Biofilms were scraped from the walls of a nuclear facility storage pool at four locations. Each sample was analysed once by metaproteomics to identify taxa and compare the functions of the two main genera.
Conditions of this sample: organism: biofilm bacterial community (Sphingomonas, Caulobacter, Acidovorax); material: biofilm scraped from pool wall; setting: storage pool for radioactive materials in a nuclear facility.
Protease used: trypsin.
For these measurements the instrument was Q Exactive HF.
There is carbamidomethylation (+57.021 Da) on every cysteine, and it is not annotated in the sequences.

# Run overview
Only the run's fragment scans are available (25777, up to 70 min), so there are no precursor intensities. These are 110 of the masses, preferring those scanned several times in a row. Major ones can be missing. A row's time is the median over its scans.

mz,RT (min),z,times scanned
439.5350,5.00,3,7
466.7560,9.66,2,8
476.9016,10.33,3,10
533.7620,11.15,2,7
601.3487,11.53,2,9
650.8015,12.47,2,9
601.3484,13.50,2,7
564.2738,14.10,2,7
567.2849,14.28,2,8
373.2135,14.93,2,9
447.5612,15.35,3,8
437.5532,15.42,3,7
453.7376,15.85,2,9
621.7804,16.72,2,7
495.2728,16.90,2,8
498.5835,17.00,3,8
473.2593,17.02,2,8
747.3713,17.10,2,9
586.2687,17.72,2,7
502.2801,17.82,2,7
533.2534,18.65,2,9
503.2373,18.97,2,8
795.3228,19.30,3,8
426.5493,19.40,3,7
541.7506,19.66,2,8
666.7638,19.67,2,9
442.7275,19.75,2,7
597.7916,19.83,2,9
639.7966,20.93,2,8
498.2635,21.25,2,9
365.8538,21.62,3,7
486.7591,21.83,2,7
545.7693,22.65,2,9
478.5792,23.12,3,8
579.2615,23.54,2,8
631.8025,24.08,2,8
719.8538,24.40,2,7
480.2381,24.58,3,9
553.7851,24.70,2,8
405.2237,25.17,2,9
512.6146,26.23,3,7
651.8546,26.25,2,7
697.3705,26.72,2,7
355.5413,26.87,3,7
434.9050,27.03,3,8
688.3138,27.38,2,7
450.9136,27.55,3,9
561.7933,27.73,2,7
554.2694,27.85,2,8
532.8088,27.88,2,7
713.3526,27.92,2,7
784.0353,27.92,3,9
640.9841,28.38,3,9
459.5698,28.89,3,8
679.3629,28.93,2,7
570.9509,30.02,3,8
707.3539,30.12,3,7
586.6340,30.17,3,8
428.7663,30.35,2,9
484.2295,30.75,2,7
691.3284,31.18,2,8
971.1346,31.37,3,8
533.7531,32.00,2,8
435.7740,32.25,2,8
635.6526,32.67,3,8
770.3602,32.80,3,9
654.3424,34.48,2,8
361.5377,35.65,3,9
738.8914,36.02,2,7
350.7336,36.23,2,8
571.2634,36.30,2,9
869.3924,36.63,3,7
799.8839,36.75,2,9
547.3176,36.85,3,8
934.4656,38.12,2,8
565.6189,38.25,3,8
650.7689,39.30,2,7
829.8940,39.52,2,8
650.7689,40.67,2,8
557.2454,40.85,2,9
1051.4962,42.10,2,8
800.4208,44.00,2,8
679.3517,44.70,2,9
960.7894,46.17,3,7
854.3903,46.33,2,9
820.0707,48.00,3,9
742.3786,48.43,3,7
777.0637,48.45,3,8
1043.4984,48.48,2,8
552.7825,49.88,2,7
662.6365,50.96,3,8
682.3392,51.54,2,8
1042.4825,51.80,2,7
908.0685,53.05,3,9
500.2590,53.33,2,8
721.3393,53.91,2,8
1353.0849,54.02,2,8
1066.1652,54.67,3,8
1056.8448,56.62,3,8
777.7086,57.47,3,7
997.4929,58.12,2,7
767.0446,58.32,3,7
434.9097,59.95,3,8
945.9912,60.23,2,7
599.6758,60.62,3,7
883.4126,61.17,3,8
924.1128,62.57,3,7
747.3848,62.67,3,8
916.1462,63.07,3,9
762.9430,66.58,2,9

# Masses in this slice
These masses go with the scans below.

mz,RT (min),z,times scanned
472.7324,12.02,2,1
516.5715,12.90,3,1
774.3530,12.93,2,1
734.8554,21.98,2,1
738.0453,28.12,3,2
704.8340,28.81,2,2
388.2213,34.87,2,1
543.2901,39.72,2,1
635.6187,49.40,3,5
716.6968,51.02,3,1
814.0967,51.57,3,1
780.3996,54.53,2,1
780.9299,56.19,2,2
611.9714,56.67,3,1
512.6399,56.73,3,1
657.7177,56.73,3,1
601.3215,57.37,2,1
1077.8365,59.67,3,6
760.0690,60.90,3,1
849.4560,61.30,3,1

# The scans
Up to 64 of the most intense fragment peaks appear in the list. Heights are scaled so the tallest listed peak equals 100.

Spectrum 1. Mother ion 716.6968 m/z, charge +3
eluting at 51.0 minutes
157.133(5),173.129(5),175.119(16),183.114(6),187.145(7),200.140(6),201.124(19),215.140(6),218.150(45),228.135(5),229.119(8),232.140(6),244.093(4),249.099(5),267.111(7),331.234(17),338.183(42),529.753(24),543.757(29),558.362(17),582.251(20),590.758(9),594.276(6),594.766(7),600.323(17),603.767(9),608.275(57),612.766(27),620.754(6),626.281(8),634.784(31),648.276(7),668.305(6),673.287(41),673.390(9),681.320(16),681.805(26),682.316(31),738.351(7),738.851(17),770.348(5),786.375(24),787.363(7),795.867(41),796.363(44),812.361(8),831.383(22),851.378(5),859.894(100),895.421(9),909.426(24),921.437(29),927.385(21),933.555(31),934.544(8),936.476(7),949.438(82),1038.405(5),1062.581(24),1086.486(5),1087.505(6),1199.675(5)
Ions assigned: y2 at 218.15, y3 at 331.23, y6 at 558.36, y7 at 673.39, y10 at 1062.58, y11^2 at 600.32, b6 at 673.29, b7 at 786.38, b8 at 949.44, b9 at 1086.49, b9^2 at 543.76, b10^2 at 608.28, b11^2 at 681.81, b12^2 at 738.35, b13^2 at 795.87, b14^2 at 831.38, b15^2 at 859.89, b16^2 at 909.43, y2-18 at 200.14, y2-17 at 201.12, b15-17^2 at 851.38, int AGV at 228.14, int DL at 229.12, int DAG at 244.09, int HE-18 at 249.10, int HE at 267.11, b13^2 isotope at 796.36
Best candidate: TREGNDLYHEFLDAGVIAK [confident, 99%]

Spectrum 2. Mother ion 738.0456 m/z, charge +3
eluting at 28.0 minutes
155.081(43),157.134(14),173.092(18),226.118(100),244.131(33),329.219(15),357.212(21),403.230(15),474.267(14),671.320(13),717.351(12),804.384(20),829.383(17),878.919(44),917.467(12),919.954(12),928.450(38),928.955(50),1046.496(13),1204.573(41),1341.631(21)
Ions assigned: y4 at 403.23, y5 at 474.27, y7 at 717.35, y8 at 804.38, y9 at 917.47, y10 at 1046.50, y12 at 1204.57, y13 at 1341.63, y13^2 at 671.32, y16^2 at 829.38, y17^2 at 878.92, y18^2 at 928.45, b2 at 173.09, b3 at 244.13, b4 at 357.21, y18-17^2 at 919.95, b2-18 at 155.08, b3-18 at 226.12, a4 at 329.22, y18^2 isotope at 928.96
Best candidate: ATAIVVSTQHSAELSNEAGQAK [confident, 99%]

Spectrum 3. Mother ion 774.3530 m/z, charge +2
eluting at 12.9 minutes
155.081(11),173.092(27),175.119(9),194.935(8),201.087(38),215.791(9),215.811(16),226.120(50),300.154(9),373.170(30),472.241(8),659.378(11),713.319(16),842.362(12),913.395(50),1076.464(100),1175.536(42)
Ions assigned: y6 at 713.32, y7 at 842.36, y8 at 913.40, y9 at 1076.46, y10 at 1175.54, b2 at 173.09, b4 at 373.17, b5 at 472.24, b2-18 at 155.08, b3-18 at 226.12, int AE at 201.09, int AEV at 300.15
Best candidate: ATAEVYAENGHEEK [probable, 90%]

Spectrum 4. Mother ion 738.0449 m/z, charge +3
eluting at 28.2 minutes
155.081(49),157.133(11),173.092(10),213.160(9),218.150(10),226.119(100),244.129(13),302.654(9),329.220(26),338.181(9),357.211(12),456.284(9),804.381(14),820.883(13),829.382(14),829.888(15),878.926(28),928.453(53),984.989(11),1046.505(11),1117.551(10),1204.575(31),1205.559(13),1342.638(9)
Same precursor as scan 2 and at about the same time. Recurring here: that scan's b3, b4, y8, y10, y12, y16^2, y17^2 and y18^2.
Ions assigned: y2 at 218.15, y8 at 804.38, y10 at 1046.51, y11 at 1117.55, y12 at 1204.58, y16^2 at 829.38, y17^2 at 878.93, y18^2 at 928.45, y19^2 at 984.99, b2 at 173.09, b3 at 244.13, b4 at 357.21, b5 at 456.28, y16-17^2 at 820.88, b2-18 at 155.08, b3-18 at 226.12, a4 at 329.22, int IV at 213.16, y16^2 isotope at 829.89
Best candidate: ATAIVVSTQHSAELSNEAGQAK [probable, 90%]

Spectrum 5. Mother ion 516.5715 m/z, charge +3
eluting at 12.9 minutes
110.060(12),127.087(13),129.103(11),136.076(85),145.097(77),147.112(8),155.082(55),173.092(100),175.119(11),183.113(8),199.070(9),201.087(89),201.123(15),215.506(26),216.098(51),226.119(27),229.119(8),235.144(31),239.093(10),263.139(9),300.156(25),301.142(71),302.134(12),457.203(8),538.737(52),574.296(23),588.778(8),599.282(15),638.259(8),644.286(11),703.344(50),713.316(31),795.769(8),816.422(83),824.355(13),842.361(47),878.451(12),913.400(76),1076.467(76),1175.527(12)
The same neutral mass as scan 3, at another charge and at about the same time. Shared peaks include scan 3's b2, y6, y7, y8, y9 and y10.
Ions assigned: y1 at 147.11, y5 at 599.28, y6 at 713.32, y7 at 842.36, y8 at 913.40, y8^2 at 457.20, y9 at 1076.47, y9^2 at 538.74, y10 at 1175.53, b2 at 173.09, y1-18 at 129.10, y7-18 at 824.36, y11-17^2 at 644.29, b2-18 at 155.08, b3-18 at 226.12, a2 at 145.10, int AE at 201.09, int EV-28 at 201.12, int EV at 229.12, int VY-28 at 235.14, int VY at 263.14, int AEV at 300.16, int TAE at 302.13, Imm-Y at 136.08
Best candidate: ATAEVYAENGHEEK [confident, 99%]

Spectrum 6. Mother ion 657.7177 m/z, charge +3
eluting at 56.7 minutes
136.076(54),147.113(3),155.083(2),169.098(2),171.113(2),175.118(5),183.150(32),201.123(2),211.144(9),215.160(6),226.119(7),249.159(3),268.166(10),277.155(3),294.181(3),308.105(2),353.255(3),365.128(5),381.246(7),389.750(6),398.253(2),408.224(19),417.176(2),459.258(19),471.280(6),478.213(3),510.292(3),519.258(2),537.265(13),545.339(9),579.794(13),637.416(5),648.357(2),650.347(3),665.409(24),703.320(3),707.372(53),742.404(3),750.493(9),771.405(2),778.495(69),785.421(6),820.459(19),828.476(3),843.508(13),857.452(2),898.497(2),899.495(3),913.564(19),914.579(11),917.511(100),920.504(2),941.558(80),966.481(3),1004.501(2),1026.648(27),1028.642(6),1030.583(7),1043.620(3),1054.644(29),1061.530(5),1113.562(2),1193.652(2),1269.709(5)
Ions assigned: y1 at 147.11, y2 at 294.18, y4 at 408.22, y5 at 537.27, y6 at 650.35, y7 at 707.37, y8 at 820.46, y9 at 917.51, y9^2 at 459.26, y10 at 1030.58, y11 at 1193.65, b2 at 171.11, b4 at 398.25, b7 at 665.41, b8 at 778.50, b8^2 at 389.75, b9 at 941.56, b9^2 at 471.28, b10 at 1054.64, y2-17 at 277.16, y5-18 at 519.26, y9-18 at 899.50, a7 at 637.42, a8 at 750.49, a9 at 913.56, a10 at 1026.65, int PA at 169.10, int LP-28 at 183.15, int LP at 211.14, int PAV at 268.17, int PAVL at 381.25, int PIGIE at 510.29, Imm-Y at 136.08
Best candidate: LGARPAVLYLPIGIEGGFK [confident, 99%]

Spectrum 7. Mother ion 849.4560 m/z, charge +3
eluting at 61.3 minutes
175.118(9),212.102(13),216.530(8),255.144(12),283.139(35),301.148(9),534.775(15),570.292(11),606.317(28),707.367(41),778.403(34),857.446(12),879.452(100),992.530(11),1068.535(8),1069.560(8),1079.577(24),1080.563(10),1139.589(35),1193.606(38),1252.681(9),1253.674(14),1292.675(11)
Ions assigned: y1 at 175.12, y6 at 606.32, y7 at 707.37, y8 at 778.40, y9 at 879.45, y10 at 992.53, y11 at 1079.58, y12 at 1193.61, y13 at 1292.68, b3 at 212.10, b4 at 283.14, b12 at 1068.54, b13 at 1139.59, b14 at 1252.68, a4 at 255.14, int VNS at 301.15, b14 isotope at 1253.67
Best candidate: GGPAPIFASQAAAIVNSITATGTATTR selected as M+2 [confident, 99%]

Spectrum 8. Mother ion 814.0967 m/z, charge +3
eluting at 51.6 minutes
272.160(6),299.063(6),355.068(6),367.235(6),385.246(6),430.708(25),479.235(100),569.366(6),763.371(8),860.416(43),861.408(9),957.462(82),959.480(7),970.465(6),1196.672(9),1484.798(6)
Ions assigned: y7 at 763.37, y8 at 860.42, y8^2 at 430.71, y9 at 957.46, y9^2 at 479.24, b3 at 272.16, b4 at 385.25, b6 at 569.37, b12 at 1196.67, b4-18 at 367.24
Best candidate: GITILAKPTSVDWTPPGSDESIR [probable, 90%]

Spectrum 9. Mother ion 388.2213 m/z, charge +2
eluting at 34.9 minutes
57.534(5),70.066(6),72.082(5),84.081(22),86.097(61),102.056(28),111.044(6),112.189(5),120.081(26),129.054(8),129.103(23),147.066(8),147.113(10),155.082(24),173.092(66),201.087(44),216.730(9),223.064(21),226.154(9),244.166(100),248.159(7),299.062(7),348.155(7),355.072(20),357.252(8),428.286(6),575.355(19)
Ions assigned: y1 at 147.11, y2 at 244.17, y3 at 357.25, y4 at 428.29, y5 at 575.36, b2 at 201.09, b3 at 348.16, y1-18 at 129.10, y2-18 at 226.15, a2 at 173.09, Imm-P at 70.07, Imm-K-17 at 84.08, Imm-L/I at 86.10, Imm-E at 102.06, Imm-F at 120.08
Best candidate: AEFALPK [confident, 99%]

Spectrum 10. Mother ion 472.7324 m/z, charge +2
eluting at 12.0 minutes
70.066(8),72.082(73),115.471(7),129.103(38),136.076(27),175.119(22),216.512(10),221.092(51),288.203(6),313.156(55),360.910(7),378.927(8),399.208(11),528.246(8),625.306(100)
Ions assigned: y1 at 175.12, y3 at 399.21, y4 at 528.25, y5 at 625.31, y5^2 at 313.16, b2 at 221.09, Imm-P at 70.07, Imm-V at 72.08, Imm-Y at 136.08
Best candidate: YGVPESHR [confident, 99%]

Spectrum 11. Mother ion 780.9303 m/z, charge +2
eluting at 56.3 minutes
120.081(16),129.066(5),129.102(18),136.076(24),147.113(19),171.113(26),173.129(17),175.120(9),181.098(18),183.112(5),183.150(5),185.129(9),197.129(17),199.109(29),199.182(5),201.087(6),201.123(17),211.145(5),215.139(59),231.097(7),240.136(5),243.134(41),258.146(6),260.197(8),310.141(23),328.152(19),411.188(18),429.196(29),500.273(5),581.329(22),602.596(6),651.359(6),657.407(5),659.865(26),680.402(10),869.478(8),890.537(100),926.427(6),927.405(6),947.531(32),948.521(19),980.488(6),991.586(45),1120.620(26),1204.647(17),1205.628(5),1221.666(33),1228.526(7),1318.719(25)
Ions assigned: y1 at 147.11, y2 at 260.20, y5 at 581.33, y6 at 680.40, y8 at 890.54, y9 at 991.59, y10 at 1120.62, y11 at 1221.67, y12 at 1318.72, y12^2 at 659.87, b2 at 243.13, y1-18 at 129.10, y11-17 at 1204.65, y12-17^2 at 651.36, a2 at 215.14, int PT-28 at 171.11, int PT-18 at 181.10, int LP-28 at 183.15, int PT at 199.11, int LP at 211.15, int TE at 231.10, int VSA-18 at 240.14, int VSA at 258.15, int PTE-18 at 310.14, int PTE at 328.15, int PTET at 429.20, Imm-Y at 136.08
Best candidate: ELPTETPLVSAYLK [confident, 99%]

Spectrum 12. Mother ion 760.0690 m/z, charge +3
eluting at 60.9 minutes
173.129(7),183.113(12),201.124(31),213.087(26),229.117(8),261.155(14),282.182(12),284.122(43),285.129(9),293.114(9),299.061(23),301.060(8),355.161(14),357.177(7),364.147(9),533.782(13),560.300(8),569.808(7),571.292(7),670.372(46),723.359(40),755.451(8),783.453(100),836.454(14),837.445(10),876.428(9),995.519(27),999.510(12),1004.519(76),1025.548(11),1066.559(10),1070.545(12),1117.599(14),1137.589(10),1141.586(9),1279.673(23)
Ions assigned: y2 at 261.16, y5 at 560.30, y6 at 723.36, y7 at 836.45, y8 at 999.51, y9 at 1070.55, y10 at 1141.59, b4 at 571.29, b5 at 670.37, b6 at 783.45, b8 at 995.52, b9 at 1066.56, b9^2 at 533.78, b10 at 1137.59, b12 at 1279.67, a6 at 755.45, int PD at 213.09, int PDA at 284.12, int YE at 293.11, int PDAA at 355.16, int YEA at 364.15
Best candidate: RDWLVIPDAAAAYIYEAVNK [confident, 99%]

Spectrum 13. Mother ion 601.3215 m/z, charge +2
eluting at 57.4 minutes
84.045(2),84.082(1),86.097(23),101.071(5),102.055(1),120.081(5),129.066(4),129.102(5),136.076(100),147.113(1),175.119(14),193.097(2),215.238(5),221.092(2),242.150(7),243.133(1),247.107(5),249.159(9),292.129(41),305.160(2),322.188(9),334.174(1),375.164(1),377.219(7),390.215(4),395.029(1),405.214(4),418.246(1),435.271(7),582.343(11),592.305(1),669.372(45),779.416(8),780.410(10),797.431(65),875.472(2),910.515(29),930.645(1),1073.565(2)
Ions assigned: y1 at 175.12, y2 at 322.19, y3 at 435.27, y4 at 582.34, y5 at 669.37, y6 at 797.43, y7 at 910.52, b2 at 129.07, b3 at 292.13, b4 at 405.21, y2-17 at 305.16, y3-17 at 418.25, y6-18 at 779.42, y6-17 at 780.41, y6-18^2 at 390.22, a2 at 101.07, a4 at 377.22, int GY-28 at 193.10, int GY at 221.09, int LQ at 242.15, int GYL at 334.17, Imm-Q-17 at 84.05, Imm-L/I at 86.10, Imm-F at 120.08, Imm-Y at 136.08
Best candidate: AGYLQSFLFR [confident, 99%]

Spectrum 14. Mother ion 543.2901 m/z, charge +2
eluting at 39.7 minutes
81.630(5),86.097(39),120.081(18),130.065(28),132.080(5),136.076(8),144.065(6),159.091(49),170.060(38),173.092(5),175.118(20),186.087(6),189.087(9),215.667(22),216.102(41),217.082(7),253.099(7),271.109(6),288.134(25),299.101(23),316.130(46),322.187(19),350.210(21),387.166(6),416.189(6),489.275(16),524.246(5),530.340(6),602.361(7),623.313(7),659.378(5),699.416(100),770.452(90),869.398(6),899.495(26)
Ions assigned: y1 at 175.12, y4 at 489.28, y5 at 602.36, y6 at 699.42, y6^2 at 350.21, y7 at 770.45, y8 at 899.50, b2 at 316.13, b3 at 387.17, a2 at 288.13, Imm-L/I at 86.10, Imm-W at 159.09
Best candidate: WEAPLVNTR [confident, 99%]

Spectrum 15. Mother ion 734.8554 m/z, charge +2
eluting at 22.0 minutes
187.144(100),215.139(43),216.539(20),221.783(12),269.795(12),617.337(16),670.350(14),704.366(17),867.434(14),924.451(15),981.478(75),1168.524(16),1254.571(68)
Ions assigned: y6 at 617.34, y7 at 704.37, y8 at 867.43, y9 at 924.45, y10 at 981.48, y13 at 1254.57, b2 at 215.14, a2 at 187.14
Best candidate: TLSGEGGYSTGQGVR [probable, 90%]

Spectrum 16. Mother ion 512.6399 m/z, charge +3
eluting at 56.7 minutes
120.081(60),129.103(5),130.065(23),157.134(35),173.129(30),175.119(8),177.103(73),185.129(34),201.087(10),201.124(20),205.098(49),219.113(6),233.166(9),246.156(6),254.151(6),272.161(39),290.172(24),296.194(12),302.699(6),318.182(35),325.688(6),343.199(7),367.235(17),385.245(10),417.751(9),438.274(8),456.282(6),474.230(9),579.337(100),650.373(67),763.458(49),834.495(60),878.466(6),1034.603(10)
Ions assigned: y1 at 175.12, y2 at 246.16, y5 at 579.34, y5^2 at 290.17, y6 at 650.37, y6^2 at 325.69, y7 at 763.46, y8 at 834.50, y8^2 at 417.75, y10 at 1034.60, b2 at 205.10, b3 at 318.18, a2 at 177.10, int LA-28 at 157.13, int LS-28 at 173.13, int LA at 185.13, int LS at 201.12, int ALS-18 at 254.15, int ALS at 272.16, int LALS at 385.25, Imm-F at 120.08
Best candidate: GFLALSLALAPHVAR [confident, 99%]

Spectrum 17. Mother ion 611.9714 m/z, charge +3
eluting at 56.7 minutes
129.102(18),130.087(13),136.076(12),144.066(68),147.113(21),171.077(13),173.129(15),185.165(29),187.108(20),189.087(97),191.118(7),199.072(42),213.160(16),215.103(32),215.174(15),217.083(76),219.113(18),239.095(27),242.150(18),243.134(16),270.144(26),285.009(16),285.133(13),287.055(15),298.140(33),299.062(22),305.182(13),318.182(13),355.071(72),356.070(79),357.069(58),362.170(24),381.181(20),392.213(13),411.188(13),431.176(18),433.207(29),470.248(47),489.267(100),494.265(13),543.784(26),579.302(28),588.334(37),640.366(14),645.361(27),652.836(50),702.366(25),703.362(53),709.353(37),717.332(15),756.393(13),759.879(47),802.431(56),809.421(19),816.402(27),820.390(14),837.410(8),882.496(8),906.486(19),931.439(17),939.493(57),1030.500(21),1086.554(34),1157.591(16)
Ions assigned: y1 at 147.11, y3 at 305.18, y4 at 392.21, y5 at 489.27, y6 at 588.33, y7 at 703.36, y8 at 802.43, y9 at 939.49, y9^2 at 470.25, y10 at 1086.55, y10^2 at 543.78, y11 at 1157.59, y11^2 at 579.30, y12^2 at 652.84, y13^2 at 702.37, y14^2 at 759.88, y15^2 at 809.42, b2 at 217.08, b4 at 431.18, y1-18 at 129.10, y1-17 at 130.09, b2-18 at 199.07, b3-18 at 298.14, a2 at 189.09, int VD-28 at 187.11, int FA-28 at 191.12, int VD at 215.10, int FA at 219.11, int FH at 285.13, int VFA at 318.18, int DVF at 362.17, int DVFA at 433.21
Best candidate: DTVDVFAFHVDVPSGTK [confident, 99%]
Likely also present: VLQGLEIELQSQLSM(ox)K, charge 3, m/z 611.33; its peaks: b2 at 213.16, y3 at 381.18, y4 at 494.27, b6 at 640.37, y6 at 709.35, y7 at 837.41, b8 at 882.50

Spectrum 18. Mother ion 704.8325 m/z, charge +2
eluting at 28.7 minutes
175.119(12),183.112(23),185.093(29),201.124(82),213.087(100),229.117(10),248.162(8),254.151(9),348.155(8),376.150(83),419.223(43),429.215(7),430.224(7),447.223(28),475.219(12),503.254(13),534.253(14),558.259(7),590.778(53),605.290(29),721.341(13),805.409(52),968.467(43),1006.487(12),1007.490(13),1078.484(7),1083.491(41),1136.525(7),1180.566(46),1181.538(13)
Ions assigned: y2 at 248.16, y4 at 419.22, y5 at 534.25, y6 at 605.29, y8 at 805.41, y9 at 968.47, y10 at 1083.49, y11 at 1180.57, y11^2 at 590.78, b2 at 229.12, a2 at 201.12, int PD-28 at 185.09, int PD at 213.09, int PDY at 376.15, int VPDY at 475.22
Best candidate: EVPDYVTADGNTK [confident, 99%]

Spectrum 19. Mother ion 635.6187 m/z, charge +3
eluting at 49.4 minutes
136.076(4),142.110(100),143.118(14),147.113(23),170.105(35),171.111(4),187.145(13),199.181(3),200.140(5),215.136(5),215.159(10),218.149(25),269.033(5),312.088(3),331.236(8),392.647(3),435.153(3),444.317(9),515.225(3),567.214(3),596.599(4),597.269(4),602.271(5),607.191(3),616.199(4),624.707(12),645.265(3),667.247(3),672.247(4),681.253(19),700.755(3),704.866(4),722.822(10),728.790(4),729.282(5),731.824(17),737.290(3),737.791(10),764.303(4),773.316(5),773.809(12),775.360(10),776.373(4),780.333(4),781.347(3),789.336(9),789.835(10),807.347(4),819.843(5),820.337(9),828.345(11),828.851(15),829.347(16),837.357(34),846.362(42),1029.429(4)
Ions assigned: none made
Best candidate: unknown

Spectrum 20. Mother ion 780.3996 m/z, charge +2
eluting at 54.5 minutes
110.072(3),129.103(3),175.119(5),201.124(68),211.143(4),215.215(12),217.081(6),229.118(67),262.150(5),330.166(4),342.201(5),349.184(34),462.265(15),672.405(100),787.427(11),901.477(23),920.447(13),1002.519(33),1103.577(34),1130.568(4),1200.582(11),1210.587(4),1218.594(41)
Ions assigned: y1 at 175.12, y2 at 262.15, y3 at 349.18, y4 at 462.27, y6 at 672.41, y7 at 787.43, y8 at 901.48, y9 at 1002.52, y10 at 1103.58, y11 at 1218.59, b2 at 229.12, b3 at 342.20, y11-18 at 1200.58, a2 at 201.12, int PI at 211.14, int DT at 217.08, int LDT at 330.17
Best candidate: DLLDTTNDPIISSR [confident, 99%]

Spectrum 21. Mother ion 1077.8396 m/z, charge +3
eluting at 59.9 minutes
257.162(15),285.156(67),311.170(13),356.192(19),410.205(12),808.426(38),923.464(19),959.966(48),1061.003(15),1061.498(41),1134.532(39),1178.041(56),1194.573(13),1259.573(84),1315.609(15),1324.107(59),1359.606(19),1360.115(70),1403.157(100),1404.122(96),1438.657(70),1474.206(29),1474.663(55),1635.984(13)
Ions assigned: y8 at 808.43, y9 at 923.46, y11 at 1194.57, y17^2 at 959.97, y19^2 at 1061.00, y20^2 at 1134.53, y21^2 at 1178.04, y22^2 at 1259.57, y23^2 at 1324.11, y24^2 at 1359.61, y25^2 at 1403.16, y26^2 at 1438.66, b3 at 285.16, b4 at 356.19, y23-17^2 at 1315.61, b5-17 at 410.21, a3 at 257.16
Best candidate: GNIAASAEYSFSDVVYFTDRDDITGAFSGR [probable, 90%]

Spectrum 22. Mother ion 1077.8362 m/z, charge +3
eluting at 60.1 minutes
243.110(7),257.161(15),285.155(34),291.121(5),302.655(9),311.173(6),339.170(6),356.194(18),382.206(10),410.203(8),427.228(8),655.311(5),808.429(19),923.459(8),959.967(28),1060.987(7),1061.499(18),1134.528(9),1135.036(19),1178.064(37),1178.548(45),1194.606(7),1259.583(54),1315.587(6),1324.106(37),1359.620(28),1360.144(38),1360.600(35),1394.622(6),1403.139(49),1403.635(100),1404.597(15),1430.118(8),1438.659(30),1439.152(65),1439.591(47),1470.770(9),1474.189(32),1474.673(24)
Same precursor as scan 21 and at about the same time. Shared peaks include that scan's y19^2, y20^2, y21^2, y22^2, y23^2, y24^2, y25^2 and y26^2.
Ions assigned: y8 at 808.43, y9 at 923.46, y11 at 1194.61, y12^2 at 655.31, y17^2 at 959.97, y19^2 at 1060.99, y20^2 at 1134.53, y21^2 at 1178.06, y22^2 at 1259.58, y23^2 at 1324.11, y24^2 at 1359.62, y25^2 at 1403.14, y26^2 at 1438.66, y27^2 at 1474.19, b3 at 285.16, b4 at 356.19, b5 at 427.23, y23-17^2 at 1315.59, b4-17 at 339.17, b5-17 at 410.20, b14-18 at 1394.62, a3 at 257.16, y20^2 isotope at 1135.04, y25^2 isotope at 1403.64, y26^2 isotope at 1439.15
Best candidate: GNIAASAEYSFSDVVYFTDRDDITGAFSGR [probable, 90%]

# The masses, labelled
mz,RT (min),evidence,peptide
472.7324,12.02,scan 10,YGVPESHR
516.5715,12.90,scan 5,ATAEVYAENGHEEK
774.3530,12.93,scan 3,ATAEVYAENGHEEK
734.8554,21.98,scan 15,TLSGEGGYSTGQGVR
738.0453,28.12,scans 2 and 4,ATAIVVSTQHSAELSNEAGQAK
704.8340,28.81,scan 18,EVPDYVTADGNTK
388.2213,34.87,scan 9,AEFALPK
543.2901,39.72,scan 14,WEAPLVNTR
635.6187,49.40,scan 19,unassigned
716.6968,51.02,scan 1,TREGNDLYHEFLDAGVIAK
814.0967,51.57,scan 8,GITILAKPTSVDWTPPGSDESIR
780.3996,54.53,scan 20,DLLDTTNDPIISSR
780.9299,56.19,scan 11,ELPTETPLVSAYLK
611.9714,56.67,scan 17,DTVDVFAFHVDVPSGTK
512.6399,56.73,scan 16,GFLALSLALAPHVAR
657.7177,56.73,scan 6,LGARPAVLYLPIGIEGGFK
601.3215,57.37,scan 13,AGYLQSFLFR
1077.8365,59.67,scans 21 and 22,GNIAASAEYSFSDVVYFTDRDDITGAFSGR
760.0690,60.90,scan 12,RDWLVIPDAAAAYIYEAVNK
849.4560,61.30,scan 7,GGPAPIFASQAAAIVNSITATGTATTR selected as M+2